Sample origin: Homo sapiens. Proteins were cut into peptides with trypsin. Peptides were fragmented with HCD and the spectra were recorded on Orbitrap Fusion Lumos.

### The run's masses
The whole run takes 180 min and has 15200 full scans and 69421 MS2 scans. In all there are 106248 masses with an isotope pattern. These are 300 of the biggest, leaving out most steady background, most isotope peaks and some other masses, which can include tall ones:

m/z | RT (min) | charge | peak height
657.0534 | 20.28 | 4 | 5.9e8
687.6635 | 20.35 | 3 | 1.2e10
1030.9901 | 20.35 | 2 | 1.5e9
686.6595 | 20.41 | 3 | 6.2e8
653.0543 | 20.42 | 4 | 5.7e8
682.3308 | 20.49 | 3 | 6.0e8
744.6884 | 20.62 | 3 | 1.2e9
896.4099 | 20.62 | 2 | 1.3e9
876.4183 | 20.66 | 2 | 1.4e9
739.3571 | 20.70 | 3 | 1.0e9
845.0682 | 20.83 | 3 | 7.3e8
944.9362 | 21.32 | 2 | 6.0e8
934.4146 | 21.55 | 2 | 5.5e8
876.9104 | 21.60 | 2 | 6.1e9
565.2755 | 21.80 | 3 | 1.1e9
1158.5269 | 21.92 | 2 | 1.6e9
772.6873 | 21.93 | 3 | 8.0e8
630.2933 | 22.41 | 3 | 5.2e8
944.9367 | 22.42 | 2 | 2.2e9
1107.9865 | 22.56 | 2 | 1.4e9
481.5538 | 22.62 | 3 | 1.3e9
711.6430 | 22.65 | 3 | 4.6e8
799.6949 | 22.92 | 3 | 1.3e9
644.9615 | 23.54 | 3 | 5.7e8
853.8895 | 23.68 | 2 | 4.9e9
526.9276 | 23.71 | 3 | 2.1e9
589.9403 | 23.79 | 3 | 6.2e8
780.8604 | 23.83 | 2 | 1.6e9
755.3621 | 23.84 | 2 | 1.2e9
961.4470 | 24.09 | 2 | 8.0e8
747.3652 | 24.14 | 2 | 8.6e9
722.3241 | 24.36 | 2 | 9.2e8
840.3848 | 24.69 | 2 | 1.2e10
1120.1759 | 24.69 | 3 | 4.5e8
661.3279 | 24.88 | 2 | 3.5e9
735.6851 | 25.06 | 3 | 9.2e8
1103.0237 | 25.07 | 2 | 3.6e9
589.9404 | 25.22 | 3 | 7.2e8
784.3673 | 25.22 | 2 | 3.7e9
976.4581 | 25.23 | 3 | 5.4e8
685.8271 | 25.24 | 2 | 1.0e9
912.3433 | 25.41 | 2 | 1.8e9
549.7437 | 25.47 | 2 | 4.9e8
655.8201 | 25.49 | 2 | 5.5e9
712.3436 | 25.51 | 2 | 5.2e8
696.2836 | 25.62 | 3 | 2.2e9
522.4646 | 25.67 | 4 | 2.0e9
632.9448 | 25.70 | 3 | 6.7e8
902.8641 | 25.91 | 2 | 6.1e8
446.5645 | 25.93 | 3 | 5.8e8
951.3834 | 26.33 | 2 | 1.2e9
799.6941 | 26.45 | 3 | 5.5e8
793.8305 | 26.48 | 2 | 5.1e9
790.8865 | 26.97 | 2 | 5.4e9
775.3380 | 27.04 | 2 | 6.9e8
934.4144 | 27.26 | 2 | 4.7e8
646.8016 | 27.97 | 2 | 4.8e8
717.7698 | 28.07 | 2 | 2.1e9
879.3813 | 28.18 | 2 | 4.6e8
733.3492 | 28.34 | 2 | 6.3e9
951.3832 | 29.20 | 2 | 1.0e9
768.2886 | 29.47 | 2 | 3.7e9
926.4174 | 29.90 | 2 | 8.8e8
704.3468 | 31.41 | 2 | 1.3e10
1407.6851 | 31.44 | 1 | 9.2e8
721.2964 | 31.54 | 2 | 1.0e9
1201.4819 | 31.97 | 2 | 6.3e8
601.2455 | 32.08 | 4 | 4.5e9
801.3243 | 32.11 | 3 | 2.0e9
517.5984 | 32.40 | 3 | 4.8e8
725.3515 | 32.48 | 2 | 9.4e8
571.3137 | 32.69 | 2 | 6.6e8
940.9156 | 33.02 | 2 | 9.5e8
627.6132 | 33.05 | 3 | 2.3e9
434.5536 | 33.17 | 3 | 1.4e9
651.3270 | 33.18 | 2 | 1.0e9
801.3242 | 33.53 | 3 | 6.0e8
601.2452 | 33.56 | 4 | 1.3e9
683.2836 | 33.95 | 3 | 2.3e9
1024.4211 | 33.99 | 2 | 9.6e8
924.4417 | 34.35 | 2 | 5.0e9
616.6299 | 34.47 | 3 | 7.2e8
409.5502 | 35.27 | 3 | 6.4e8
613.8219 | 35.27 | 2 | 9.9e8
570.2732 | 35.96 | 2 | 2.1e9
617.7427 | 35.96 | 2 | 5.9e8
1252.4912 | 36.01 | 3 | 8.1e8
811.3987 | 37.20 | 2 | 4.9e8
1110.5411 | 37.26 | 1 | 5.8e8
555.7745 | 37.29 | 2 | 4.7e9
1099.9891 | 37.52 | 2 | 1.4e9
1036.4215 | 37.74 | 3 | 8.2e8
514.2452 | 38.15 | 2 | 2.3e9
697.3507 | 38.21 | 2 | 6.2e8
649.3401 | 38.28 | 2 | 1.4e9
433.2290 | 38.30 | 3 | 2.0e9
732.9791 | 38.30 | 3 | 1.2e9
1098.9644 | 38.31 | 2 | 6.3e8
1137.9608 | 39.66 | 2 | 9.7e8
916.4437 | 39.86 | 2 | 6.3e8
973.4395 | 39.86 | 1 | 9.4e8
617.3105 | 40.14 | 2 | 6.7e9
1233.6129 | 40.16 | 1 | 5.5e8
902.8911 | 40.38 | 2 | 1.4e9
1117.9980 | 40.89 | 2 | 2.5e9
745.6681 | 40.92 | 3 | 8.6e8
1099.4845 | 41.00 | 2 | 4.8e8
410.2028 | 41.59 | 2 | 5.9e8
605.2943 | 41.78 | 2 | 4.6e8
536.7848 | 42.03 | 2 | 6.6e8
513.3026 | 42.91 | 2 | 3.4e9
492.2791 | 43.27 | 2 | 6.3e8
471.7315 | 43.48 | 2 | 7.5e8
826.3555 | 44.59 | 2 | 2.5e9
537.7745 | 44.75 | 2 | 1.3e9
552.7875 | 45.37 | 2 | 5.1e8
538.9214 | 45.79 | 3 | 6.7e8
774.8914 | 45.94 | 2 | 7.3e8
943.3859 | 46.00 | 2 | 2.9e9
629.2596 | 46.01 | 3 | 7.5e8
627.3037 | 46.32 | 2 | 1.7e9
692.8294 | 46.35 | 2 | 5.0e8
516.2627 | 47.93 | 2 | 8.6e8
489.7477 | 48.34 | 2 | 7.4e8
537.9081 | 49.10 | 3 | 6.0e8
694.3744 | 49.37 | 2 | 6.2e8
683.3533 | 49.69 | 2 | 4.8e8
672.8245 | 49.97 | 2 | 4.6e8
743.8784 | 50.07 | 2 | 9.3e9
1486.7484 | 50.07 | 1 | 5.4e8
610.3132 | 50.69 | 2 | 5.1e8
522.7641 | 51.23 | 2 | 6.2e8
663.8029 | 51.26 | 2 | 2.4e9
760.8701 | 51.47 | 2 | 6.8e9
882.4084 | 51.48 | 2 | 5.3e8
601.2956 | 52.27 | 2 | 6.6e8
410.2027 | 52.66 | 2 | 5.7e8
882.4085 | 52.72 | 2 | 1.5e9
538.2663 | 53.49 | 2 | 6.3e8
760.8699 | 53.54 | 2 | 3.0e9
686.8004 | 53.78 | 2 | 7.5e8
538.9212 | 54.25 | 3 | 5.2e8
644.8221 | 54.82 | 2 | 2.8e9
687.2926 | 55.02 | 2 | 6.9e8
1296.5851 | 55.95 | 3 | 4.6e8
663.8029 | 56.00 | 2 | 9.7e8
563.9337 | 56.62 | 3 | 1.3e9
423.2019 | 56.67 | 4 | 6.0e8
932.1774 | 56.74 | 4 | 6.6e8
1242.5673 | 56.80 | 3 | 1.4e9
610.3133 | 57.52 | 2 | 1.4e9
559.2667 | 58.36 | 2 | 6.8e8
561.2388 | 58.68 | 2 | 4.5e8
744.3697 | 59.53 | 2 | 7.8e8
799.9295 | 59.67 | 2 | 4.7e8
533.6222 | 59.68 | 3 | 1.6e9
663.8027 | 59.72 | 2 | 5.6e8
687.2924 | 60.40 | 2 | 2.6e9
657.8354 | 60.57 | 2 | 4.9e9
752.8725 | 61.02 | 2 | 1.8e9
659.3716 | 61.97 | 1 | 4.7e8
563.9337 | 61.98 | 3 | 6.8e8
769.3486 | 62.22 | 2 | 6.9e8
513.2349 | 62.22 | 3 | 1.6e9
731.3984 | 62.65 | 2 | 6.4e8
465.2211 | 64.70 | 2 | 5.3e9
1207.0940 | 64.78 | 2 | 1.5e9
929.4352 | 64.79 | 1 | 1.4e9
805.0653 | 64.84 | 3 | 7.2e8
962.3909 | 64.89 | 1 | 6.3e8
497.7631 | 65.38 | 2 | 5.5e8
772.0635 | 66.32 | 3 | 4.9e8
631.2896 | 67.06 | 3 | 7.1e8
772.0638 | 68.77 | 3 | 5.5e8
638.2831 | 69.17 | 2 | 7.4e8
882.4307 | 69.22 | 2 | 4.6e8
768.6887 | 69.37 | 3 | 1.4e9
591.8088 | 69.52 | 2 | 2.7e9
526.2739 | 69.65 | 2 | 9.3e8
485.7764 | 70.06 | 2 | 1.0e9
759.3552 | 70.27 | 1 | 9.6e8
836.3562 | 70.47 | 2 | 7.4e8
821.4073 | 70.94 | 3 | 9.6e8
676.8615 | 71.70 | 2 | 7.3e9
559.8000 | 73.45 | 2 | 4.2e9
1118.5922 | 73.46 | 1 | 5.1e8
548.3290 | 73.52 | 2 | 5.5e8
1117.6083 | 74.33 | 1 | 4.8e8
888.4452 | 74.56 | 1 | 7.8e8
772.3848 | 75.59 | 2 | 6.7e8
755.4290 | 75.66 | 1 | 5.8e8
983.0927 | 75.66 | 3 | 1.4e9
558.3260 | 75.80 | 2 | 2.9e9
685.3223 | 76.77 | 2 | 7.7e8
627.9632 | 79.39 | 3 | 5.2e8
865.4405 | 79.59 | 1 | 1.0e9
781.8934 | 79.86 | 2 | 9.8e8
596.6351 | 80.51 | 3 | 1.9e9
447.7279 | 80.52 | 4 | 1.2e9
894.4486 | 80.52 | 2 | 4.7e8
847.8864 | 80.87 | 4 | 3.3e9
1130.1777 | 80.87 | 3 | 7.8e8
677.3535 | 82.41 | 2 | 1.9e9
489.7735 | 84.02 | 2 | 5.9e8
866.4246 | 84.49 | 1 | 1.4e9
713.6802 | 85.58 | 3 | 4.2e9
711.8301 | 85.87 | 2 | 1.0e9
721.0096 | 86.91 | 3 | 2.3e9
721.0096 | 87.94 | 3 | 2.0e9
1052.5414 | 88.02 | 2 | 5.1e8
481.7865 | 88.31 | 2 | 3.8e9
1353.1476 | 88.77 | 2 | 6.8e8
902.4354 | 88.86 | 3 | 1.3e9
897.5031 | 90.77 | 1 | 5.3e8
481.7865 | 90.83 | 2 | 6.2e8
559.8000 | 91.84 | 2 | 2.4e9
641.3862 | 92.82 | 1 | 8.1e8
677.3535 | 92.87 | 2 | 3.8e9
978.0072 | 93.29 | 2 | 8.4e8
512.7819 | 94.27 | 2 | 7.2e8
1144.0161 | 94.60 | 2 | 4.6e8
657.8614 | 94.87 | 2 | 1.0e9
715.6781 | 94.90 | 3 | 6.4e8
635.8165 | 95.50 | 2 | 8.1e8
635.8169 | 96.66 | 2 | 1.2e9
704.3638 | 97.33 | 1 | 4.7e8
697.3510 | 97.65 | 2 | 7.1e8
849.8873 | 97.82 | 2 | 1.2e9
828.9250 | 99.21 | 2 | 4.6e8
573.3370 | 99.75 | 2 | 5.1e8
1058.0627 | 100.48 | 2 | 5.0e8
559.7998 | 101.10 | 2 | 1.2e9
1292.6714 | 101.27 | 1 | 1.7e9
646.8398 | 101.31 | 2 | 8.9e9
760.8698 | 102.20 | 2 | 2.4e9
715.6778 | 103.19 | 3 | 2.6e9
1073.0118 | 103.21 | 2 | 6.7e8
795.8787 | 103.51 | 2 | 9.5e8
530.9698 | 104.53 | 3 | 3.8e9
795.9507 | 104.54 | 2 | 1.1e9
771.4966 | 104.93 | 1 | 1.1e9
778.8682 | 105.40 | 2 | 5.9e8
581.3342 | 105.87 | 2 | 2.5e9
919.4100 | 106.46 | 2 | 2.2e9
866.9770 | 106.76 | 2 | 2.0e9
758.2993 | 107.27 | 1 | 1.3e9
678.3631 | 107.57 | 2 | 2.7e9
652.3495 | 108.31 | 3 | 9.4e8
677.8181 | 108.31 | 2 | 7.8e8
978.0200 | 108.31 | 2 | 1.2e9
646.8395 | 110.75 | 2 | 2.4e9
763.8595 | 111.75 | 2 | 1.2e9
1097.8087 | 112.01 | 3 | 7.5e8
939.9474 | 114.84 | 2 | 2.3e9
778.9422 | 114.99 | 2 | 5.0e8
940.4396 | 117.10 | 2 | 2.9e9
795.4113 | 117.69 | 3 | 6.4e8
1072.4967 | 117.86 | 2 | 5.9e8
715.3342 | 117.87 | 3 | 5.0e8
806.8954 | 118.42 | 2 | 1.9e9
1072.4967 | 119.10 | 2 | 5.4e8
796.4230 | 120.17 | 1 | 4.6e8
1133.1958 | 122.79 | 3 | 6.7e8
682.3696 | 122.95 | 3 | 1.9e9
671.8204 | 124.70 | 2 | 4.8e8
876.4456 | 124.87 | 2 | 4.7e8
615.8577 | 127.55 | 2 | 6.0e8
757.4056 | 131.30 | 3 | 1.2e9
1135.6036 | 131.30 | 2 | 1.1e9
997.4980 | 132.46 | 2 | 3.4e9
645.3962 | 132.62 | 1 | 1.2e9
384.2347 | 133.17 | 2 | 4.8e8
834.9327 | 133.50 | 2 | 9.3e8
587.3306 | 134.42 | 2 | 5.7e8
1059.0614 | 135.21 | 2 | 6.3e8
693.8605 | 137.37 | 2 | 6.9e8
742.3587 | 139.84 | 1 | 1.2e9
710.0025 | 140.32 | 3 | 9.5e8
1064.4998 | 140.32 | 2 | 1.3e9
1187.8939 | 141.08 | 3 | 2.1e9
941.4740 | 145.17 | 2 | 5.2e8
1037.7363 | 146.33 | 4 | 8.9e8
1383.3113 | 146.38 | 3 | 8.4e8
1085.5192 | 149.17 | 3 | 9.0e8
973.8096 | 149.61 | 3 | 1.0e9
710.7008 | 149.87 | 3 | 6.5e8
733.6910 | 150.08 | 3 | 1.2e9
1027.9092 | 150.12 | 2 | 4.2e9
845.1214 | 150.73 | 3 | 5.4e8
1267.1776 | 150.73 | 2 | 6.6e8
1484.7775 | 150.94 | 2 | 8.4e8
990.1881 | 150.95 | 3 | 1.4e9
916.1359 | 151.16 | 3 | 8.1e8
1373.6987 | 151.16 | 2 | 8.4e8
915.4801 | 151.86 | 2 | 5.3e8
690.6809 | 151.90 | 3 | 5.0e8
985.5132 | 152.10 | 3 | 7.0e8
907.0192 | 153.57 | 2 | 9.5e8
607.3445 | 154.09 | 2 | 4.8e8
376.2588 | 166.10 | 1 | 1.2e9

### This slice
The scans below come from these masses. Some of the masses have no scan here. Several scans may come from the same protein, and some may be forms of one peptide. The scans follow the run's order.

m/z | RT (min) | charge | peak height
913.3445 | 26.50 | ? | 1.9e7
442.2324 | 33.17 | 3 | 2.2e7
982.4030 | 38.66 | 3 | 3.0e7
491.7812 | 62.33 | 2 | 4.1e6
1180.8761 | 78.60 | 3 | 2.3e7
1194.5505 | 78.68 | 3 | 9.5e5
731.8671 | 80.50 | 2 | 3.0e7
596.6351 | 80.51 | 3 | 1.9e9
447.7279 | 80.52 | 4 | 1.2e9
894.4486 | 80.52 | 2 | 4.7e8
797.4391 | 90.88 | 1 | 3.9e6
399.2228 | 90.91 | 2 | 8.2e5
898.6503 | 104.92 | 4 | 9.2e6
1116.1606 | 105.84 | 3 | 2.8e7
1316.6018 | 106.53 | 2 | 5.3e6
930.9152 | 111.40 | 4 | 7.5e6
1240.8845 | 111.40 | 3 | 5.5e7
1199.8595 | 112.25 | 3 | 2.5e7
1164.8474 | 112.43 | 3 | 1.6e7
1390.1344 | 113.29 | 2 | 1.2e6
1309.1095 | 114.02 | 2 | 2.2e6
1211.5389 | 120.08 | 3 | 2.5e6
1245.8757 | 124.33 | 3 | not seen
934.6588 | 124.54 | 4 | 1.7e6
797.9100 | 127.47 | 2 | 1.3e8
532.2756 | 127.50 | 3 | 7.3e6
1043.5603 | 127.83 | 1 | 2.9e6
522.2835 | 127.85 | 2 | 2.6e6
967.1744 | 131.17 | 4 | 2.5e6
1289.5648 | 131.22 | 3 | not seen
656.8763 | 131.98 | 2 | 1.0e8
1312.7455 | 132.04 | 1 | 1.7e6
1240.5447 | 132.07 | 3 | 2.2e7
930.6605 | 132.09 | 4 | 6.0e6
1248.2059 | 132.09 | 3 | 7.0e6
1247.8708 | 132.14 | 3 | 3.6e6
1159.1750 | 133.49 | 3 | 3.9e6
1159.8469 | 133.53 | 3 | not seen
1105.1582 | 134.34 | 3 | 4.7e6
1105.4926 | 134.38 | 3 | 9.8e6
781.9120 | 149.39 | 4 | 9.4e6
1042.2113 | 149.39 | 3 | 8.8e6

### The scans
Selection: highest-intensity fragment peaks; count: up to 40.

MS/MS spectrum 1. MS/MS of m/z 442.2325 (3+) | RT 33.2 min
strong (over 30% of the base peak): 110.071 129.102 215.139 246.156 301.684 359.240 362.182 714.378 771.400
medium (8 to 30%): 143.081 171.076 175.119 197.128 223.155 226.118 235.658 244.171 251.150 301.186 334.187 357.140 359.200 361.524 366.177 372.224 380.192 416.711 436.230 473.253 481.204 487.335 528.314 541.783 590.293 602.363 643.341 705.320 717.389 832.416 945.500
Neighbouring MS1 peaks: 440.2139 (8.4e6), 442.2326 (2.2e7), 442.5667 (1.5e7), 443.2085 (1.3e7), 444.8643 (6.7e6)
Labelled peaks: 110.07: immonium H | 175.12: y1 | 215.14: a2 | 223.16: int(LH-CO) | 235.66: y4-NH3++ | 244.17: y4++ | 246.16: y2 | 251.15: int(LH) | 301.68: y5++ | 359.20: y6++ | 359.24: y3 | 361.52: y9+++ | 362.18: b3-H2O | 366.18: int(HLD) | 380.19: b3 | 416.71: y7++ | 436.23: p-H2O+++ | 473.25: y8++ | 481.20: int(HLDN[+0.9840]) | 487.34: y4 | 541.78: y9++ | 590.29: b5-H2O | 602.36: y5 | 705.32: b6-H2O | 717.39: y6 | 832.42: y7 | 945.50: y8
Proposed peptides: {"ELHLDN[+0.9840]N[+0.9840]KLAR": "99%"}
Protein: Biglycan (BGN, P21810)

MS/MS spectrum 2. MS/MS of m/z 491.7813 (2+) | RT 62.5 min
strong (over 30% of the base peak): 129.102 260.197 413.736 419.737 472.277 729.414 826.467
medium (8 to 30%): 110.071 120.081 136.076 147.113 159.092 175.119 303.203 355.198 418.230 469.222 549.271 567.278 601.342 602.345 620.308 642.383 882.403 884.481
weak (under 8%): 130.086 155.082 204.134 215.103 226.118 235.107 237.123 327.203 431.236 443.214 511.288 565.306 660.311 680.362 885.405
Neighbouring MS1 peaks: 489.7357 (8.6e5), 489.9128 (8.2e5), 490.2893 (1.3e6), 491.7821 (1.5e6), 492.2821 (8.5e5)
Labelled peaks: 129.10: a1 | 130.09: y1-NH3 | 147.11: y1 | 260.20: y2 | 355.20: int(PSGL) | 413.74: y8++ | 472.28: y4 | 511.29: b5 | 567.28: int(PSGLPD) | 642.38: y6 | 729.41: y7 | 826.47: y8
Proposed peptides: {"[+57.0215]-VPSGLPDLK": "85%"}
Protein: Biglycan (BGN, P21810)

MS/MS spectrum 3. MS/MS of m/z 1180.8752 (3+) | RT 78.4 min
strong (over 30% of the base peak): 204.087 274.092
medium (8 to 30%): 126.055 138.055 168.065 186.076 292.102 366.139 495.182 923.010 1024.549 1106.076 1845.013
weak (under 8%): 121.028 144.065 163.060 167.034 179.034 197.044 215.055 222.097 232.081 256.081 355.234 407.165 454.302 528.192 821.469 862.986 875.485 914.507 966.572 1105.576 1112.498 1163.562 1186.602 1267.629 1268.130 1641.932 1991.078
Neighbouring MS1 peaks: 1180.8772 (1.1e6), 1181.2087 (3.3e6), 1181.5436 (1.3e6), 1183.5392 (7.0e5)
Labelled peaks: 138.06: HexNAc fragment oxonium | 144.07: HexNAc fragment oxonium | 168.07: HexNAc-2H2O oxonium | 186.08: HexNAc-H2O oxonium | 204.09: HexNAc oxonium | 274.09: NeuAc-H2O oxonium | 292.10: NeuAc oxonium | 355.23: b3 | 366.14: HexHexNAc oxonium | 454.30: b4 | 528.19: Hex2HexNAc oxonium | 821.47: Y0++ | 923.01: Y1++ | 966.57: b8 | 1024.55: Y2++ | 1105.58: Y3++ | 1106.08: Y3++ M+1 | 1186.60: Y4++ | 1267.63: Y5++ | 1268.13: Y5++ M+1 | 1641.93: Y0 | 1845.01: Y1 | 1991.08: Y1+Fuc
Proposed peptides: {"LLQVVYLHSNN[+1897.6821]ITK picked at isotope +1": "90%"}
Protein: Biglycan (BGN, P21810)

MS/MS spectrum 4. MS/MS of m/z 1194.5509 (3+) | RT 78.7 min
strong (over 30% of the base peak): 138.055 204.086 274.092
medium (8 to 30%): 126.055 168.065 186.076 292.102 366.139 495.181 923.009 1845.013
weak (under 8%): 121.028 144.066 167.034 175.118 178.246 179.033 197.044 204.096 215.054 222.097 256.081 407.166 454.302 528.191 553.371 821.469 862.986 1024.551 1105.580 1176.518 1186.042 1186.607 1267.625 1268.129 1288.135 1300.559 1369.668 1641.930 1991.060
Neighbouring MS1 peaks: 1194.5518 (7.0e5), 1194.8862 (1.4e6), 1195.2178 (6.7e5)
Labelled peaks: -
Proposed peptides: no peptide assigned

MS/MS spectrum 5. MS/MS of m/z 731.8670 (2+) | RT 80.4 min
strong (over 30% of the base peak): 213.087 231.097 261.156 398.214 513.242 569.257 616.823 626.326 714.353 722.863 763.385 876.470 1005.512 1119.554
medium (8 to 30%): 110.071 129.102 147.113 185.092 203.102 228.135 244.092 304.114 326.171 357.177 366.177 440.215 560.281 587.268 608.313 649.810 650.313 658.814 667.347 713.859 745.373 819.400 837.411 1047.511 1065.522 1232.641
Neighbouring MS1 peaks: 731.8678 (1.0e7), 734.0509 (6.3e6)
Labelled peaks: 110.07: immonium H | 129.10: y1-H2O | 147.11: y1 | 203.10: a2 | 213.09: b2-H2O | 228.14: int(LN) | 231.10: b2 | 244.09: int(NE) | 261.16: y2 | 326.17: b3-H2O | 357.18: int(LNE) | 366.18: int(HLD) | 398.21: y3 | 440.22: b4-H2O | 513.24: y4 | 560.28: y9++ | 569.26: b5-H2O | 587.27: b5 | 608.31: y5-H2O | 616.82: y10++ | 626.33: y5 | 649.81: b11-H2O++ | 650.31: b11-H2O++ M+1 | 658.81: b11++ | 667.35: y11++ | 722.86: p-H2O++ | 745.37: y6-H2O | 763.39: y6 | 819.40: b7-H2O | 837.41: b7 | 876.47: y7 | 1005.51: y8 | 1047.51: b9-H2O | 1065.52: b9 | 1119.55: y9 | 1232.64: y10
Proposed peptides: {"ETLNELHLDHNK": "99%"}
Protein: Biglycan (BGN, P21810)

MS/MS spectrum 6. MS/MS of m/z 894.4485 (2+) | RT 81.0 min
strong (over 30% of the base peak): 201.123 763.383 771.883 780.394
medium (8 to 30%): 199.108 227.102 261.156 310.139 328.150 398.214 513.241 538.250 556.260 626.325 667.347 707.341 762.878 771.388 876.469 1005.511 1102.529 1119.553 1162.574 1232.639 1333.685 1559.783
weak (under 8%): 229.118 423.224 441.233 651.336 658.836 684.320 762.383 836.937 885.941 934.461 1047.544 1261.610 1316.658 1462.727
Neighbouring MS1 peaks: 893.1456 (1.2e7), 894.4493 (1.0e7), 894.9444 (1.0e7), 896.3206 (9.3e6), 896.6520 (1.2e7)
Compared with scan 5, the neutral mass is about 325.16 Da heavier. The two peak together, so the shorter may have broken off the longer in the ion source. Shared peaks include that scan's y4, y5, y6, y7, y8, y9, y10 and y11++. Shifted by that mass: that scan's b2 to 556.26 (b5 here), b7 to 1162.57 (b10 here).
Labelled peaks: 199.11: int(PE-CO) | 201.12: a2 | 227.10: int(PE) | 229.12: b2 | 261.16: y2 | 310.14: int(PET-H2O) | 328.15: int(PET) | 398.21: y3 | 441.23: int(LPET) | 513.24: y4 | 538.25: b5-H2O | 556.26: b5 | 626.33: y5 | 651.34: b6-H2O | 658.84: y11-NH3++ | 667.35: y11++ | 684.32: int(PETLNE) | 763.38: y6 | 771.39: y13-H2O++ | 771.88: y13-NH3++ | 780.39: y13++ | 836.94: y14++ | 876.47: y7 | 885.94: p-NH3++ | 1005.51: y8 | 1102.53: y9-NH3 | 1119.55: y9 | 1162.57: b10 | 1232.64: y10 | 1316.66: y11-NH3 | 1333.69: y11 | 1462.73: y12 | 1559.78: y13
Proposed peptides: {"DLPETLNELHLDHNK": "99%"}
Protein: Biglycan (BGN, P21810)

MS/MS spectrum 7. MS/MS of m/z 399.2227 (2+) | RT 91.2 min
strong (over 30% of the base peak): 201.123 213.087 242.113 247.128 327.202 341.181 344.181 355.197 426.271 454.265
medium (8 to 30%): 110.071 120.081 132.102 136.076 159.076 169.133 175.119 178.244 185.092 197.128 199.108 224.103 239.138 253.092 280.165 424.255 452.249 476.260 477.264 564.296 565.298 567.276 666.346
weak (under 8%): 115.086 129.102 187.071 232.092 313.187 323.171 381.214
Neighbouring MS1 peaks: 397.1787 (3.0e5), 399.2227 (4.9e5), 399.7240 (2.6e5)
Labelled peaks: 132.10: y1 | 169.13: a2 | 197.13: b2 | 224.10: int(PSG-H2O) | 242.11: int(PSG) | 247.13: y2 | 313.19: a4 | 323.17: b4-H2O | 341.18: b4 | 344.18: y3 | 355.20: int(PSGL) | 426.27: a5 | 452.25: int(PSGLP) | 454.27: b5 | 567.28: int(PSGLPD) | 666.35: b7
Proposed peptides: {"VPSGLPDL": "98%"}
Protein: Biglycan (BGN, P21810)

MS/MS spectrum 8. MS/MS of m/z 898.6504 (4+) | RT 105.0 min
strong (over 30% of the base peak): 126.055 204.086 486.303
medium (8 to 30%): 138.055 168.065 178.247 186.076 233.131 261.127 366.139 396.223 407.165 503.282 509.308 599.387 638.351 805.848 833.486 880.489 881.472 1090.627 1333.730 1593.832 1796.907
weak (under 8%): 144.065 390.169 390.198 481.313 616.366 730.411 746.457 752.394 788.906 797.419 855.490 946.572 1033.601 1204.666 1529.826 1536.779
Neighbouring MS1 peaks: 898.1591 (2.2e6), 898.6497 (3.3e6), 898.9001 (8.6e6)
Labelled peaks: 138.06: HexNAc fragment oxonium | 144.07: HexNAc fragment oxonium | 168.07: HexNAc-2H2O oxonium | 186.08: HexNAc-H2O oxonium | 204.09: HexNAc oxonium | 233.13: a2 | 261.13: b2 | 366.14: HexHexNAc oxonium | 390.17: b3 | 486.30: y4 | 599.39: y5 | 746.46: y6 | 797.42: Y0++ | 833.49: y7 | 946.57: y8 | 1033.60: y9 | 1090.63: y10 | 1204.67: y11 | 1593.83: Y0 | 1796.91: Y1
Proposed peptides: {"M[+15.9949]IENGSLSFLPTLR, glycosylated (about 1997 Da of glycan, composition uncertain), taking the precursor as the M+1 isotope peak": "90%"}
Protein: Biglycan (BGN, P21810)

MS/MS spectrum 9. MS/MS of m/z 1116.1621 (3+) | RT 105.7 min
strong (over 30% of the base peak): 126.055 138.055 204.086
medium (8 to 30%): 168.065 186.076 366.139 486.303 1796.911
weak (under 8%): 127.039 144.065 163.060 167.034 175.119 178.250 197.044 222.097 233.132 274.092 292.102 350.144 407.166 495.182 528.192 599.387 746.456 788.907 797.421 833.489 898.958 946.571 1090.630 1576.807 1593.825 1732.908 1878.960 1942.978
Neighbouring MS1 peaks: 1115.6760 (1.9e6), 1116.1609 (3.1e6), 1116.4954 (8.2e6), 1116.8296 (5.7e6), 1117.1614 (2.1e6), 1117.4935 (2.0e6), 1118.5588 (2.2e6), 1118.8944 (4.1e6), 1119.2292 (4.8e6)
Labelled peaks: 138.06: HexNAc fragment oxonium | 144.07: HexNAc fragment oxonium | 168.07: HexNAc-2H2O oxonium | 175.12: y1 | 186.08: HexNAc-H2O oxonium | 204.09: HexNAc oxonium | 233.13: a2 | 366.14: HexHexNAc oxonium | 486.30: y4 | 528.19: Hex2HexNAc oxonium | 599.39: y5 | 746.46: y6 | 797.42: Y0++ | 833.49: y7 | 898.96: Y1++ | 946.57: y8 | 1090.63: y10 | 1593.83: Y0 | 1796.91: Y1 | 1942.98: Y1+Fuc
Proposed peptides: {"M[+15.9949]IENGSLSFLPTLR carrying about 1753 Da of N-glycan of unsettled composition": "90%"}
Protein: Biglycan (BGN, P21810)

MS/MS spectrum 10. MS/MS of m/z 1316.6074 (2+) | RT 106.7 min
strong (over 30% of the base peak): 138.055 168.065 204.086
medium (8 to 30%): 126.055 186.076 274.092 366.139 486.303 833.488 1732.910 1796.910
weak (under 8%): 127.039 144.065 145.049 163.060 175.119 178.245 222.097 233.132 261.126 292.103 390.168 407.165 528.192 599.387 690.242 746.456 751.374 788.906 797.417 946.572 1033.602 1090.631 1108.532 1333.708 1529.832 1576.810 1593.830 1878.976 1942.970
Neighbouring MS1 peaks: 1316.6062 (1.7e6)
Labelled peaks: 138.06: HexNAc fragment oxonium | 144.07: HexNAc fragment oxonium | 168.07: HexNAc-2H2O oxonium | 175.12: y1 | 186.08: HexNAc-H2O oxonium | 204.09: HexNAc oxonium | 233.13: a2 | 261.13: b2 | 366.14: HexHexNAc oxonium | 390.17: b3 | 486.30: y4 | 528.19: Hex2HexNAc oxonium | 599.39: y5 | 746.46: y6 | 797.42: Y0++ | 833.49: y7 | 946.57: y8 | 1033.60: y9 | 1090.63: y10 | 1108.53: b10 | 1333.71: y12 | 1593.83: Y0 | 1796.91: Y1 | 1942.97: Y1+Fuc
Proposed peptides: {"M[+15.9949]IENGSLSFLPTLR, glycosylated (about 1038 Da of glycan, composition uncertain)": "90%"}
Protein: Biglycan (BGN, P21810)

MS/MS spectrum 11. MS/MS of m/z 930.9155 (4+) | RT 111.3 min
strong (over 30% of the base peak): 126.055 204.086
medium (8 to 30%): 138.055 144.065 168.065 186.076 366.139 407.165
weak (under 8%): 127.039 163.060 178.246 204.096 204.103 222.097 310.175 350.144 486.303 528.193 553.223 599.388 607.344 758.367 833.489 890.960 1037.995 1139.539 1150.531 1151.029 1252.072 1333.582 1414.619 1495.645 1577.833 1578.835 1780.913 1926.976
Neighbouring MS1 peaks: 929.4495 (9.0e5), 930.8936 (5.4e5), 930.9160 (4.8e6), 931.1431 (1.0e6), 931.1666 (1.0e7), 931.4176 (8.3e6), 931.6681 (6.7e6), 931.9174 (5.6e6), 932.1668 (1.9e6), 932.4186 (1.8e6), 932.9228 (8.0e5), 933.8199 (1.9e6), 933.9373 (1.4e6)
Labelled peaks: 138.06: HexNAc fragment oxonium | 144.07: HexNAc fragment oxonium | 168.07: HexNAc-2H2O oxonium | 186.08: HexNAc-H2O oxonium | 204.09: HexNAc oxonium | 366.14: HexHexNAc oxonium | 486.30: y4 | 528.19: Hex2HexNAc oxonium | 599.39: y5 | 833.49: y7 | 890.96: Y1++ | 1577.83: Y0 | 1578.84: Y0 M+1 | 1780.91: Y1 | 1926.98: Y1+Fuc
Proposed peptides: {"MIENGSLSFLPTLR with an N-glycan of about 2143 Da, composition not settled": "90%"}
Protein: Biglycan (BGN, P21810)

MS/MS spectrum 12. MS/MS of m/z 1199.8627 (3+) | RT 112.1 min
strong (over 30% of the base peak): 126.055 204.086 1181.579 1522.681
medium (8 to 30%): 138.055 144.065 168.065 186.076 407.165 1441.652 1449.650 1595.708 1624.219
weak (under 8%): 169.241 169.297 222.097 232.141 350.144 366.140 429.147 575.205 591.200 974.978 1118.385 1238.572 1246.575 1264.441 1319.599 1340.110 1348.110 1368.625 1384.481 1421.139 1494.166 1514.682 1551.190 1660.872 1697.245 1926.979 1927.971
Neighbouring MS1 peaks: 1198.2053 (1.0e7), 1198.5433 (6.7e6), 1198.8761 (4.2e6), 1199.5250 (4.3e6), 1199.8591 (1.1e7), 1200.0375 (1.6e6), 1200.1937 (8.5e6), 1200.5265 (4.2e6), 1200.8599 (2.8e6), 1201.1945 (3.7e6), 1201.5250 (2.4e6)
Labelled peaks: -
Proposed peptides: no confident match

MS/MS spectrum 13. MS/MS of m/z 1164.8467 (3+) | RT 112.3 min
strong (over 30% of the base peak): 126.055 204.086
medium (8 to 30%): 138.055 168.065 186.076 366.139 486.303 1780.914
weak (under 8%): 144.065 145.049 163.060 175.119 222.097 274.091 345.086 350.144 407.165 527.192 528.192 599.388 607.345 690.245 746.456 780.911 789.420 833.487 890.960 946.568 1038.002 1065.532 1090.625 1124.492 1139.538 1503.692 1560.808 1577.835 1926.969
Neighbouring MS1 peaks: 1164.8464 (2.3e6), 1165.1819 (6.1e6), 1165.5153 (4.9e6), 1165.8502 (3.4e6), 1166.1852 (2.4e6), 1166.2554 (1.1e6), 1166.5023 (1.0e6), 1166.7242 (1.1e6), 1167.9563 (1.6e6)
Labelled peaks: 138.06: HexNAc fragment oxonium | 144.07: HexNAc fragment oxonium | 168.07: HexNAc-2H2O oxonium | 175.12: y1 | 186.08: HexNAc-H2O oxonium | 204.09: HexNAc oxonium | 366.14: HexHexNAc oxonium | 486.30: y4 | 528.19: Hex2HexNAc oxonium | 599.39: y5 | 746.46: y6 | 789.42: Y0++ | 833.49: y7 | 890.96: Y1++ | 946.57: y8 | 1065.53: Y2+Fuc++ | 1090.63: y10 | 1577.84: Y0 | 1780.91: Y1 | 1926.97: Y1+Fuc
Proposed peptides: {"MIENGSLSFLPTLR plus an N-glycan near 1915 Da; its composition is open": "90%"}
Protein: Biglycan (BGN, P21810)

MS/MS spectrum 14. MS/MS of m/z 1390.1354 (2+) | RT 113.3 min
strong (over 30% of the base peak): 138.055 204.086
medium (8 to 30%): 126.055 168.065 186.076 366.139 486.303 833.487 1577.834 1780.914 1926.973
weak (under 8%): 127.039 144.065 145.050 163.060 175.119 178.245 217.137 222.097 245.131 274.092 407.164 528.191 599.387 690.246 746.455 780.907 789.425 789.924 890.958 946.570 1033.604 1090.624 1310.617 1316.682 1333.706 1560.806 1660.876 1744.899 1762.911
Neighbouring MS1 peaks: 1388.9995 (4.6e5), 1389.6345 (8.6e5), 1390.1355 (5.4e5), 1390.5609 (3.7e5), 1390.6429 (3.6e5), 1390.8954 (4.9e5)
Labelled peaks: 138.06: HexNAc fragment oxonium | 144.07: HexNAc fragment oxonium | 168.07: HexNAc-2H2O oxonium | 175.12: y1 | 186.08: HexNAc-H2O oxonium | 204.09: HexNAc oxonium | 217.14: a2 | 245.13: b2 | 366.14: HexHexNAc oxonium | 486.30: y4 | 528.19: Hex2HexNAc oxonium | 599.39: y5 | 746.46: y6 | 789.43: Y0++ | 789.92: Y0++ M+1 | 833.49: y7 | 890.96: Y1++ | 946.57: y8 | 1033.60: y9 | 1090.62: y10 | 1316.68: y12-NH3 | 1333.71: y12 | 1577.83: Y0 | 1780.91: Y1 | 1926.97: Y1+Fuc
Proposed peptides: {"MIENGSLSFLPTLR plus an N-glycan near 1200 Da; its composition is open, taking the precursor as the M+1 isotope peak": "90%"}
Protein: Biglycan (BGN, P21810)

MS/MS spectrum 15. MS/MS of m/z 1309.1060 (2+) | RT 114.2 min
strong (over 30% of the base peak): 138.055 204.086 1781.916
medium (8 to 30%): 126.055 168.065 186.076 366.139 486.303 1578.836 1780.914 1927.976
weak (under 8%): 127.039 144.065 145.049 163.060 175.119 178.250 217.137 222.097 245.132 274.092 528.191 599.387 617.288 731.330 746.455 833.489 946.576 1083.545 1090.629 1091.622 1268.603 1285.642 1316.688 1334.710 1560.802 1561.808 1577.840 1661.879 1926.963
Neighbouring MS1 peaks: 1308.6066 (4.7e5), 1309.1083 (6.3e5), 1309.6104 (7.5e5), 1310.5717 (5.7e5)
Labelled peaks: 138.06: HexNAc fragment oxonium | 144.07: HexNAc fragment oxonium | 168.07: HexNAc-2H2O oxonium | 175.12: y1 | 186.08: HexNAc-H2O oxonium | 204.09: HexNAc oxonium | 217.14: a2 | 245.13: b2 | 366.14: HexHexNAc oxonium | 486.30: y4 | 528.19: Hex2HexNAc oxonium | 599.39: y5 | 746.46: y6 | 833.49: y7 | 946.58: y8 | 1090.63: y10 | 1316.69: y12-NH3 | 1577.84: Y0 | 1578.84: Y0 M+1 | 1780.91: Y1 | 1781.92: Y1 M+1 | 1926.96: Y1+Fuc
Proposed peptides: {"MIENGSLSFLPTLR plus an N-glycan near 1038 Da; its composition is open, taking the precursor as the M+1 isotope peak": "90%"}
Protein: Biglycan (BGN, P21810)

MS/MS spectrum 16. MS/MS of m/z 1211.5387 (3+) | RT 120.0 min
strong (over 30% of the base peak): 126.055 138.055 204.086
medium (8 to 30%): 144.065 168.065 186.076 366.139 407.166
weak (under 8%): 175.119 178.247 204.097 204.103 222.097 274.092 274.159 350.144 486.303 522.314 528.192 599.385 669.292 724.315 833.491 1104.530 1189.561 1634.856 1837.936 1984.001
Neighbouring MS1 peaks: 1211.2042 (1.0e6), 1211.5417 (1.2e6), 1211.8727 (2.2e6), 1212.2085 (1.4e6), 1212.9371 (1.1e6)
Labelled peaks: -
Proposed peptides: no peptide assigned

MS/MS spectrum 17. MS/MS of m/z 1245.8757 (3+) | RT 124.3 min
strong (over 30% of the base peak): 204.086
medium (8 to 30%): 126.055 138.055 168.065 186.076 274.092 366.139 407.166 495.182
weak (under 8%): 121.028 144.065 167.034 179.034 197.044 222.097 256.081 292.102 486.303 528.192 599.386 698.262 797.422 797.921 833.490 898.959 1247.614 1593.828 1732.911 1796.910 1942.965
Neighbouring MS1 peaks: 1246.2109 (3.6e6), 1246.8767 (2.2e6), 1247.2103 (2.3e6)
Labelled peaks: 138.06: HexNAc fragment oxonium | 144.07: HexNAc fragment oxonium | 168.07: HexNAc-2H2O oxonium | 186.08: HexNAc-H2O oxonium | 204.09: HexNAc oxonium | 274.09: NeuAc-H2O oxonium | 292.10: NeuAc oxonium | 366.14: HexHexNAc oxonium | 486.30: y4 | 528.19: Hex2HexNAc oxonium | 599.39: y5 | 797.42: Y0++ | 797.92: Y0++ M+1 | 833.49: y7 | 898.96: Y1++ | 1593.83: Y0 | 1796.91: Y1 | 1942.97: Y1+Fuc
Proposed peptides: {"M[+15.9949]IEN[+2141.7880]GSLSFLPTLR": "90%"}
Protein: Biglycan (BGN, P21810)

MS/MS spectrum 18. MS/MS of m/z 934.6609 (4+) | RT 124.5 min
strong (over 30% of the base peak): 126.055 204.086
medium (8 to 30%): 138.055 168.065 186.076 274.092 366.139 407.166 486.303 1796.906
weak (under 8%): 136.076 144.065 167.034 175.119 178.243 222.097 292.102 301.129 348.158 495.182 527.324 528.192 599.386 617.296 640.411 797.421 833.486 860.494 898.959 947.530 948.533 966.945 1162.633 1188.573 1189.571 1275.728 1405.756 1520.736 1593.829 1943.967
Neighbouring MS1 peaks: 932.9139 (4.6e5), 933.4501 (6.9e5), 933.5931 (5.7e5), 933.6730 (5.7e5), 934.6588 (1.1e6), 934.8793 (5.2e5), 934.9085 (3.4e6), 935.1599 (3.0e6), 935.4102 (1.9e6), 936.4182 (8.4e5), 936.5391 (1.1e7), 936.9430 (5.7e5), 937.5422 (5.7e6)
Labelled peaks: 138.06: HexNAc fragment oxonium | 144.07: HexNAc fragment oxonium | 168.07: HexNAc-2H2O oxonium | 175.12: y1 | 186.08: HexNAc-H2O oxonium | 204.09: HexNAc oxonium | 274.09: NeuAc-H2O oxonium | 292.10: NeuAc oxonium | 366.14: HexHexNAc oxonium | 486.30: y4 | 528.19: Hex2HexNAc oxonium | 599.39: y5 | 797.42: Y0++ | 833.49: y7 | 898.96: Y1++ | 1188.57: b11-NH3 | 1593.83: Y0 | 1796.91: Y1
Proposed peptides: {"M[+15.9949]IEN[+2141.7880]GSLSFLPTLR": "90%"}
Protein: Biglycan (BGN, P21810)

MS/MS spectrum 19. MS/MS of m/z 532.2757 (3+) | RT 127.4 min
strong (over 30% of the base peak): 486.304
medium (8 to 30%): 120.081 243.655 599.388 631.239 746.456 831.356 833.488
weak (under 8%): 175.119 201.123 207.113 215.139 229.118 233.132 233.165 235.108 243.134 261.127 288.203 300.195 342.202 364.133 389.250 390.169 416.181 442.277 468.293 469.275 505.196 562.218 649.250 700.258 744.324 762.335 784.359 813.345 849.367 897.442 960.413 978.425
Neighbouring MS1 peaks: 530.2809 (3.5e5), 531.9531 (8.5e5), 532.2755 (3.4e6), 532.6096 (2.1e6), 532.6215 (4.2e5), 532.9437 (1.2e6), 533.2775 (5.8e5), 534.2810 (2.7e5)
Labelled peaks: 120.08: immonium F | 175.12: y1 | 201.12: int(SL) | 207.11: int(SF-CO) | 215.14: int(TL) | 233.13: a2 | 235.11: int(SF) | 243.13: int(IE) | 243.66: y4++ | 261.13: b2 | 288.20: y2 | 300.20: y5++ | 389.25: y3 | 390.17: b3 | 468.29: y4-H2O | 469.28: y4-NH3 | 486.30: y4 | 505.20: b4 | 562.22: b5 | 599.39: y5 | 631.24: b6-H2O | 649.25: b6 | 744.32: b7-H2O | 746.46: y6 | 762.34: b7 | 831.36: b8-H2O | 833.49: y7 | 849.37: b8 | 978.43: b9-H2O
Proposed peptides: {"M[+15.9949]IEN[+0.9840]GSLSFLPTLR": "99%"}
Protein: Biglycan (BGN, P21810)

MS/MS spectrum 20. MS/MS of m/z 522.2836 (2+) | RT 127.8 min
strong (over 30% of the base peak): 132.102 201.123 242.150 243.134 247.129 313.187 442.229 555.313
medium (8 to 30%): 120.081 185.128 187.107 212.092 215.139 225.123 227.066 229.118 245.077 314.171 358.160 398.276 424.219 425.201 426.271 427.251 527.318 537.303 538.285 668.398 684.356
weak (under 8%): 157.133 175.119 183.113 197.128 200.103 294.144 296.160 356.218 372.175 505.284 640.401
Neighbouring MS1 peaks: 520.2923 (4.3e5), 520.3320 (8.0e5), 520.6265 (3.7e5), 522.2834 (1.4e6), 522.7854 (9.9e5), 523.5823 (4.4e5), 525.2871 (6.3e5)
Labelled peaks: 132.10: y1 | 157.13: int(AI-CO) | 185.13: int(AI) | 200.10: int(QA) | 215.14: int(IE-CO) | 225.12: b2-NH3 | 227.07: int(ED-H2O) | 229.12: y2-H2O | 242.15: b2 | 243.13: int(IE) | 245.08: int(ED) | 247.13: y2 | 296.16: b3-NH3 | 313.19: b3 | 314.17: int(AIE) | 356.22: int(IEL) | 358.16: y3-H2O | 372.18: int(ELE) | 398.28: a4 | 426.27: b4 | 427.25: int(AIEL) | 442.23: int(QAIE) | 527.32: a5 | 537.30: b5-H2O | 538.29: b5-NH3 | 555.31: b5 | 640.40: a6 | 668.40: b6
Proposed peptides: {"IQAIELEDL": "99%"}
Protein: Biglycan (BGN, P21810)

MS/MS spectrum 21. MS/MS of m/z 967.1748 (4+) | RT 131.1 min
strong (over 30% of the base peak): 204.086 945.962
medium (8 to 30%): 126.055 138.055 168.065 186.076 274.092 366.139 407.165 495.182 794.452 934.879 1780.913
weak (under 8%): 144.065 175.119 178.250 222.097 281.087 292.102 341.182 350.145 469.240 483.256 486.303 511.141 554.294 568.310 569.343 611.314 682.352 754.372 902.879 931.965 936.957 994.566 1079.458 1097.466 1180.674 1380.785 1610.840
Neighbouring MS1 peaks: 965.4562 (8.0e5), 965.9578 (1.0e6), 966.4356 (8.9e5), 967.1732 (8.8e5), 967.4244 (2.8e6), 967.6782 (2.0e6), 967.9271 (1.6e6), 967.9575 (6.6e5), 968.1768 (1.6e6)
Labelled peaks: -
Proposed peptides: no reliable match

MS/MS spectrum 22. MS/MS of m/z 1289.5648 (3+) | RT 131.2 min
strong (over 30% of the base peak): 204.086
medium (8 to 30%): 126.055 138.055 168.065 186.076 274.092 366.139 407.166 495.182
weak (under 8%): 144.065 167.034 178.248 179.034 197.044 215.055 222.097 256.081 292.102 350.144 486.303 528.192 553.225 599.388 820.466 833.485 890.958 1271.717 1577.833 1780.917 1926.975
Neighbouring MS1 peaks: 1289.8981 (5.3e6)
Labelled peaks: 138.06: HexNAc fragment oxonium | 144.07: HexNAc fragment oxonium | 168.07: HexNAc-2H2O oxonium | 186.08: HexNAc-H2O oxonium | 204.09: HexNAc oxonium | 274.09: NeuAc-H2O oxonium | 292.10: NeuAc oxonium | 366.14: HexHexNAc oxonium | 486.30: y4 | 528.19: Hex2HexNAc oxonium | 599.39: y5 | 833.49: y7 | 890.96: Y1++ | 1577.83: Y0 | 1780.92: Y1 | 1926.98: Y1+Fuc
Proposed peptides: {"MIENGSLSFLPTLR plus an N-glycan near 2288 Da; its composition is open, taking the precursor as the M+1 isotope peak": "90%"}
Protein: Biglycan (BGN, P21810)

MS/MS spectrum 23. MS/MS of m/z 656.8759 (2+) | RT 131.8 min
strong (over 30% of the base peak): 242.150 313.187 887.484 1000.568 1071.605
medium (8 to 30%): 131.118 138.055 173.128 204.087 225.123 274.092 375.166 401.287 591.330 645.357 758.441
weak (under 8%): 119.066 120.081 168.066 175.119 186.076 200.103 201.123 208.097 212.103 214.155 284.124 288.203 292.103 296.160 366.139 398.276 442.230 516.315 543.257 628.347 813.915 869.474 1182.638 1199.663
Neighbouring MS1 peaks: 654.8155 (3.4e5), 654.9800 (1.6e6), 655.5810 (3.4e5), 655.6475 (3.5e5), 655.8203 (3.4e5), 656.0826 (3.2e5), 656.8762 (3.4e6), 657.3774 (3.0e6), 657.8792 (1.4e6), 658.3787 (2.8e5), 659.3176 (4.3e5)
Relative to scan 20, this peptide measures about 269.18 Da heavier. Shared peaks include scan 20's b2 and b3. Shifted by that mass: that scan's y1 to 401.29 (y3 here), y2 to 516.32 (y4 here).
Labelled peaks: 175.12: y1 | 200.10: int(QA) | 214.16: a2 | 225.12: b2-NH3 | 242.15: b2 | 288.20: y2 | 296.16: b3-NH3 | 313.19: b3 | 401.29: y3 | 442.23: int(QAIE) | 516.32: y4 | 591.33: y10-H2O++ | 645.36: y5 | 758.44: y6 | 869.47: y7-H2O | 887.48: y7 | 1000.57: y8 | 1071.61: y9 | 1182.64: y10-NH3 | 1199.66: y10
Proposed peptides: {"IQAIELEDLLR": "99%"}
Protein: Biglycan (BGN, P21810)

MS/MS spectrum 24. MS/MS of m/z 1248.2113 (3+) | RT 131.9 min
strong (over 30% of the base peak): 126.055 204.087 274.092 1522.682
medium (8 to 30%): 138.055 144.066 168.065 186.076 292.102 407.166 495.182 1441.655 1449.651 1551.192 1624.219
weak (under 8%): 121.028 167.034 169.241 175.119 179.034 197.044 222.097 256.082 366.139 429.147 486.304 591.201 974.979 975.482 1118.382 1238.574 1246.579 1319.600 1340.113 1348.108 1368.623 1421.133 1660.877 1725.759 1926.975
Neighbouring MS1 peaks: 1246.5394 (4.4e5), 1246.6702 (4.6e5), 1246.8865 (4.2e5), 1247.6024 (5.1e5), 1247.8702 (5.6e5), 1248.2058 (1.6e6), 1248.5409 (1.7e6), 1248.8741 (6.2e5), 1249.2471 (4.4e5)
Labelled peaks: -
Proposed peptides: no reliable match

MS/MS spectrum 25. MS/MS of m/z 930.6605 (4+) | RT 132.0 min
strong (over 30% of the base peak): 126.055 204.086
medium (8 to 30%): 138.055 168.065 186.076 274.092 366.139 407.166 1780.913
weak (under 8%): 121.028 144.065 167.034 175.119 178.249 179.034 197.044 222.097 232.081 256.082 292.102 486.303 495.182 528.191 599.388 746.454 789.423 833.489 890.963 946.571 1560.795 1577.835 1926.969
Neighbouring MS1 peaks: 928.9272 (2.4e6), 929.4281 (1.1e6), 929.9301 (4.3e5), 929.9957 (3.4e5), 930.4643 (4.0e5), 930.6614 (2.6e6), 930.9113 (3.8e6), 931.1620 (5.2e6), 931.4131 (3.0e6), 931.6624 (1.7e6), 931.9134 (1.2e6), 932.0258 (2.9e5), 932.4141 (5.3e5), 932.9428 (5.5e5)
Labelled peaks: 138.06: HexNAc fragment oxonium | 144.07: HexNAc fragment oxonium | 168.07: HexNAc-2H2O oxonium | 175.12: y1 | 186.08: HexNAc-H2O oxonium | 204.09: HexNAc oxonium | 274.09: NeuAc-H2O oxonium | 292.10: NeuAc oxonium | 366.14: HexHexNAc oxonium | 486.30: y4 | 528.19: Hex2HexNAc oxonium | 599.39: y5 | 746.45: y6 | 789.42: Y0++ | 833.49: y7 | 890.96: Y1++ | 946.57: y8 | 1577.84: Y0 | 1780.91: Y1 | 1926.97: Y1+Fuc
Proposed peptides: {"MIEN[+2141.7880]GSLSFLPTLR": "90%"}
Protein: Biglycan (BGN, P21810)

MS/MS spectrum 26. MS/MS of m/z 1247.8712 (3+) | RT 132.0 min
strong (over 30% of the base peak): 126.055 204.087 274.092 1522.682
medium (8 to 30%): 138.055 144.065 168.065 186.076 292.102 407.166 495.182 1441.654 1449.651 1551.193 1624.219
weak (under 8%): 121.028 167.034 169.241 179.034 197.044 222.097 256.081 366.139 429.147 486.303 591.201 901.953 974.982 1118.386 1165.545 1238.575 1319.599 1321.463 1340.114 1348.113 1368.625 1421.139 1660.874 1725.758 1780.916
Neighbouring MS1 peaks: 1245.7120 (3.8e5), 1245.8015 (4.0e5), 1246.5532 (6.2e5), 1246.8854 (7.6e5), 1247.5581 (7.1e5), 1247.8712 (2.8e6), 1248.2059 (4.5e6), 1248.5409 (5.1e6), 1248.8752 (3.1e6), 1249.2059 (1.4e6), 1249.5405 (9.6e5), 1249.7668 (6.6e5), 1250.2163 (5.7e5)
Labelled peaks: -
Proposed peptides: not identified

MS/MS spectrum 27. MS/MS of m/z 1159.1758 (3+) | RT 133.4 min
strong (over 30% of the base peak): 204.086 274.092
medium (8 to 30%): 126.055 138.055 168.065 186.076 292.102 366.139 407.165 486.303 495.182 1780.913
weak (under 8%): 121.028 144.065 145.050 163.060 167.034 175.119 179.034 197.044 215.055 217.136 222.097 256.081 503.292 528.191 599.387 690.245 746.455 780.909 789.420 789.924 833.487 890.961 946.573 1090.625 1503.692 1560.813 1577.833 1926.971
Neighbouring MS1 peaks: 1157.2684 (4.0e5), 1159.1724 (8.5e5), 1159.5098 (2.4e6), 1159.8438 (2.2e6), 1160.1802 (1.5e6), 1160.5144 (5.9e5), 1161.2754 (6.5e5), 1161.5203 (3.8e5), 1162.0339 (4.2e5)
Labelled peaks: 138.06: HexNAc fragment oxonium | 144.07: HexNAc fragment oxonium | 168.07: HexNAc-2H2O oxonium | 175.12: y1 | 186.08: HexNAc-H2O oxonium | 204.09: HexNAc oxonium | 217.14: a2 | 274.09: NeuAc-H2O oxonium | 292.10: NeuAc oxonium | 366.14: HexHexNAc oxonium | 486.30: y4 | 528.19: Hex2HexNAc oxonium | 599.39: y5 | 746.46: y6 | 789.42: Y0++ | 789.92: Y0++ M+1 | 833.49: y7 | 890.96: Y1++ | 946.57: y8 | 1090.63: y10 | 1577.83: Y0 | 1780.91: Y1 | 1926.97: Y1+Fuc
Proposed peptides: {"MIEN[+1897.6821]GSLSFLPTLR": "90%"}
Protein: Biglycan (BGN, P21810)

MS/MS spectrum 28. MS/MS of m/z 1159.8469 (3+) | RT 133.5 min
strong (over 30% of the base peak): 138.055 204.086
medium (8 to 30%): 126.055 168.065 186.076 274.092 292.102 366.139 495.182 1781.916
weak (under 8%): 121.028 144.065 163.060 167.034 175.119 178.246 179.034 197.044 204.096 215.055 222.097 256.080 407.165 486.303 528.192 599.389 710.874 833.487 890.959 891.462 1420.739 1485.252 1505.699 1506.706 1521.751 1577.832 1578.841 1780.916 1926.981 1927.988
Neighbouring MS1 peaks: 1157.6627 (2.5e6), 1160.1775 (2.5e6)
Labelled peaks: 138.06: HexNAc fragment oxonium | 144.07: HexNAc fragment oxonium | 168.07: HexNAc-2H2O oxonium | 175.12: y1 | 186.08: HexNAc-H2O oxonium | 204.09: HexNAc oxonium | 274.09: NeuAc-H2O oxonium | 292.10: NeuAc oxonium | 366.14: HexHexNAc oxonium | 486.30: y4 | 528.19: Hex2HexNAc oxonium | 599.39: y5 | 833.49: y7 | 890.96: Y1++ | 891.46: Y1++ M+1 | 1577.83: Y0 | 1578.84: Y0 M+1 | 1780.92: Y1 | 1781.92: Y1 M+1 | 1926.98: Y1+Fuc | 1927.99: Y1+Fuc M+1
Proposed peptides: {"MIEN[+1897.6821]GSLSFLPTLR picked at isotope +2": "90%"}
Protein: Biglycan (BGN, P21810)

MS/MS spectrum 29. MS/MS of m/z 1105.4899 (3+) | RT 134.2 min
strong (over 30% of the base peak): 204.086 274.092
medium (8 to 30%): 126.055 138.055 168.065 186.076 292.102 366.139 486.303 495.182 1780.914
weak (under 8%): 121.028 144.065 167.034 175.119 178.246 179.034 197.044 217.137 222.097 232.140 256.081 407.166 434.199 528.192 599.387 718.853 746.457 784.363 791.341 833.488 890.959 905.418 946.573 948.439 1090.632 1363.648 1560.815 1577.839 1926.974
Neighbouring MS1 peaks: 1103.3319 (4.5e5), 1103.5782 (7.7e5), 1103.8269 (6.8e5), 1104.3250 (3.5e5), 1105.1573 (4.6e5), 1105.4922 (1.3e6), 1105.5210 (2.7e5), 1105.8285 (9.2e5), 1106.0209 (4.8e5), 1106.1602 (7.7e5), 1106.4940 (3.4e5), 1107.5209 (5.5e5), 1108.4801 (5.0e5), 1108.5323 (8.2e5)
Labelled peaks: 138.06: HexNAc fragment oxonium | 144.07: HexNAc fragment oxonium | 168.07: HexNAc-2H2O oxonium | 175.12: y1 | 186.08: HexNAc-H2O oxonium | 204.09: HexNAc oxonium | 217.14: a2 | 274.09: NeuAc-H2O oxonium | 292.10: NeuAc oxonium | 366.14: HexHexNAc oxonium | 486.30: y4 | 528.19: Hex2HexNAc oxonium | 599.39: y5 | 746.46: y6 | 833.49: y7 | 890.96: Y1++ | 946.57: y8 | 1090.63: y10 | 1577.84: Y0 | 1780.91: Y1 | 1926.97: Y1+Fuc
Proposed peptides: {"MIEN[+1735.6293]GSLSFLPTLR picked at isotope +1": "90%"}
Protein: Biglycan (BGN, P21810)

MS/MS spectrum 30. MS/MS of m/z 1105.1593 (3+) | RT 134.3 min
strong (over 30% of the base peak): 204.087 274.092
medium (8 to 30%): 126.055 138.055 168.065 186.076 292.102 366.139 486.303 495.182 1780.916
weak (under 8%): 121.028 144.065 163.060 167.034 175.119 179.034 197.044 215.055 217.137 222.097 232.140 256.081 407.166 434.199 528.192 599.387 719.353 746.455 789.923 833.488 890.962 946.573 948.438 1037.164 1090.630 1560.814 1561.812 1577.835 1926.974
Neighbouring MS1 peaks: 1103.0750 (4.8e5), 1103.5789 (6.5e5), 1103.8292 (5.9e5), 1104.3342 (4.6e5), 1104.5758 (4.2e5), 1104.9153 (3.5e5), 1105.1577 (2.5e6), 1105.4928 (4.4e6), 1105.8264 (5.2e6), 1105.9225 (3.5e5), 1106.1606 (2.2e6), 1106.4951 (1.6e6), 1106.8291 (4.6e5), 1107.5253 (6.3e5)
Labelled peaks: 138.06: HexNAc fragment oxonium | 144.07: HexNAc fragment oxonium | 168.07: HexNAc-2H2O oxonium | 175.12: y1 | 186.08: HexNAc-H2O oxonium | 204.09: HexNAc oxonium | 217.14: a2 | 274.09: NeuAc-H2O oxonium | 292.10: NeuAc oxonium | 366.14: HexHexNAc oxonium | 486.30: y4 | 528.19: Hex2HexNAc oxonium | 599.39: y5 | 746.46: y6 | 833.49: y7 | 890.96: Y1++ | 946.57: y8 | 1090.63: y10 | 1577.84: Y0 | 1780.92: Y1 | 1926.97: Y1+Fuc
Proposed peptides: {"MIEN[+1735.6293]GSLSFLPTLR": "90%"}
Protein: Biglycan (BGN, P21810)

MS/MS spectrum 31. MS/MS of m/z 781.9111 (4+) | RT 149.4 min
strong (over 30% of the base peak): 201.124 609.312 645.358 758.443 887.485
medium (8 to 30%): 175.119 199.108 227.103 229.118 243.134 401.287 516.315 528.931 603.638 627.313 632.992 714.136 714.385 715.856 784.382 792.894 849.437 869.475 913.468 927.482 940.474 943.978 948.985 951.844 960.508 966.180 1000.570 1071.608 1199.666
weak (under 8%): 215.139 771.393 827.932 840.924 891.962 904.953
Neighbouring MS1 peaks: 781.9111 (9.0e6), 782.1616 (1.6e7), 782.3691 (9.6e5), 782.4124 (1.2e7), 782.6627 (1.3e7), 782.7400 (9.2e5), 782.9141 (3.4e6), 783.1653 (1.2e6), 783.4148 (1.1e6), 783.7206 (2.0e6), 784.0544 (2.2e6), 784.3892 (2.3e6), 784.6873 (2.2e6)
Labelled peaks: 175.12: y1 | 199.11: int(PE-CO) | 201.12: a2 | 215.14: int(TL) | 227.10: int(PE) | 229.12: b2 | 243.13: int(EL) | 401.29: y3 | 516.32: y4 | 645.36: y5 | 758.44: y6 | 869.48: y7-H2O | 887.49: y7 | 966.18: y24+++ | 1000.57: y8 | 1071.61: y9 | 1199.67: y10
Proposed peptides: {"DLPETLNELHLDHNK[+43.0058]IQAIELEDLLR": "35%"}
Protein: Biglycan (BGN, P21810), if the peptide is right

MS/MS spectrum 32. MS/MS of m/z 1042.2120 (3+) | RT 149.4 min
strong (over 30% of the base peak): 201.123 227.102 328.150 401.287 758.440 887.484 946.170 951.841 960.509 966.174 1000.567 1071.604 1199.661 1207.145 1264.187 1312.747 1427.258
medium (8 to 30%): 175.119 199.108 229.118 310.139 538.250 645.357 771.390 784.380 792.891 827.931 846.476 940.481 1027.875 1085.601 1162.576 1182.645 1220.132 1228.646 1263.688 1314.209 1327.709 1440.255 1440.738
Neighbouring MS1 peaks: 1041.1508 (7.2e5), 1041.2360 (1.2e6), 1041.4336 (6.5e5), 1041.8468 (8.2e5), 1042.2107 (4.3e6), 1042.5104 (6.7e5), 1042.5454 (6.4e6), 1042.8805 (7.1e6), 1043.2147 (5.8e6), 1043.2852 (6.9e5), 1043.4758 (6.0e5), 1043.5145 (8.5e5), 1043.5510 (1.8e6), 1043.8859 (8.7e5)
Labelled peaks: -
Proposed peptides: unknown

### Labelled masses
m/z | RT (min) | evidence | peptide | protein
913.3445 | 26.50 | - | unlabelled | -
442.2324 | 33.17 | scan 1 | ELHLDN[+0.9840]N[+0.9840]KLAR | BGN
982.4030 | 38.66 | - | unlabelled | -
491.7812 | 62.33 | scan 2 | [+57.0215]-VPSGLPDLK | BGN
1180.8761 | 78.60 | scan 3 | LLQVVYLHSNN[+1897.6821]ITK picked at isotope +1 | BGN
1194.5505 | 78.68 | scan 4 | unlabelled | -
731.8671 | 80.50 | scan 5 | ETLNELHLDHNK | BGN
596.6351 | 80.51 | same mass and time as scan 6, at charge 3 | DLPETLNELHLDHNK | BGN
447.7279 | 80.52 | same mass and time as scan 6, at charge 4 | DLPETLNELHLDHNK | BGN
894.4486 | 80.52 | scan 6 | DLPETLNELHLDHNK | BGN
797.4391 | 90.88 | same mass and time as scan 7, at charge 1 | VPSGLPDL | BGN
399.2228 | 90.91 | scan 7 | VPSGLPDL | BGN
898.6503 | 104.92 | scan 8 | M[+15.9949]IENGSLSFLPTLR plus an N-glycan near 1997 Da; its composition is open, taking the precursor as the M+1 isotope peak | BGN
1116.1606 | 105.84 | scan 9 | M[+15.9949]IENGSLSFLPTLR, glycosylated (about 1753 Da of glycan, composition uncertain) | BGN
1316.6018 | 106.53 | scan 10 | M[+15.9949]IENGSLSFLPTLR carrying about 1038 Da of N-glycan of unsettled composition | BGN
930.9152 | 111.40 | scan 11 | MIENGSLSFLPTLR carrying about 2143 Da of N-glycan of unsettled composition | BGN
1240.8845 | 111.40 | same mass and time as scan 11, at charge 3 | MIENGSLSFLPTLR plus an N-glycan near 2143 Da; its composition is open | BGN
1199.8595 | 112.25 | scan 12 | unlabelled | -
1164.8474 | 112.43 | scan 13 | MIENGSLSFLPTLR carrying about 1915 Da of N-glycan of unsettled composition | BGN
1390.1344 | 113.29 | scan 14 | MIENGSLSFLPTLR plus an N-glycan near 1200 Da; its composition is open, taking the precursor as the M+1 isotope peak | BGN
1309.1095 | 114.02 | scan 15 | MIENGSLSFLPTLR, glycosylated (about 1038 Da of glycan, composition uncertain), taking the precursor as the M+1 isotope peak | BGN
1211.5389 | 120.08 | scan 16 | unlabelled | -
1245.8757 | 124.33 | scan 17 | M[+15.9949]IEN[+2141.7880]GSLSFLPTLR | BGN
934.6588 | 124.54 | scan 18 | M[+15.9949]IEN[+2141.7880]GSLSFLPTLR | BGN
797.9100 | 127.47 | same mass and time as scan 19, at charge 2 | M[+15.9949]IEN[+0.9840]GSLSFLPTLR | BGN
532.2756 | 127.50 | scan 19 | M[+15.9949]IEN[+0.9840]GSLSFLPTLR | BGN
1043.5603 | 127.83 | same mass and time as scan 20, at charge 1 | IQAIELEDL | BGN
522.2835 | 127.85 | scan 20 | IQAIELEDL | BGN
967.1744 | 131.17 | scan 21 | unlabelled | -
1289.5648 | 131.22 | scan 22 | MIENGSLSFLPTLR carrying about 2288 Da of N-glycan of unsettled composition, taking the precursor as the M+1 isotope peak | BGN
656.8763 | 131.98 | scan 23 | IQAIELEDLLR | BGN
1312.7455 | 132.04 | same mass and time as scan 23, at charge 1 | IQAIELEDLLR | BGN
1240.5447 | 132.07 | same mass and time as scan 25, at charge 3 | MIEN[+2141.7880]GSLSFLPTLR | BGN
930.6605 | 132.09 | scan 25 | MIEN[+2141.7880]GSLSFLPTLR | BGN
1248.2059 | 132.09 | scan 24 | unlabelled | -
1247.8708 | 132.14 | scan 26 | unlabelled | -
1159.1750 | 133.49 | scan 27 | MIEN[+1897.6821]GSLSFLPTLR | BGN
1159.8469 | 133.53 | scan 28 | MIEN[+1897.6821]GSLSFLPTLR picked at isotope +2 | BGN
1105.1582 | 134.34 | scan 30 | MIEN[+1735.6293]GSLSFLPTLR | BGN
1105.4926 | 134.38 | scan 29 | MIEN[+1735.6293]GSLSFLPTLR picked at isotope +1 | BGN
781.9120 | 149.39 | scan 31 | DLPETLNELHLDHNK[+43.0058]IQAIELEDLLR (only a guess) | BGN, if the peptide is right
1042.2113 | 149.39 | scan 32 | unlabelled | -

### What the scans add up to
- Scans 1, 2, 3, 5, 6, 7, 8, 9, 10, 11, 13, 14, 15, 17, 18, 19, 20, 22, 23, 25, 27, 28, 29 and 30: 9 peptides of Biglycan (BGN, P21810). These scans cover residues 226-251 and 267-314 of its 368 residues. Scan 31 may belong here too.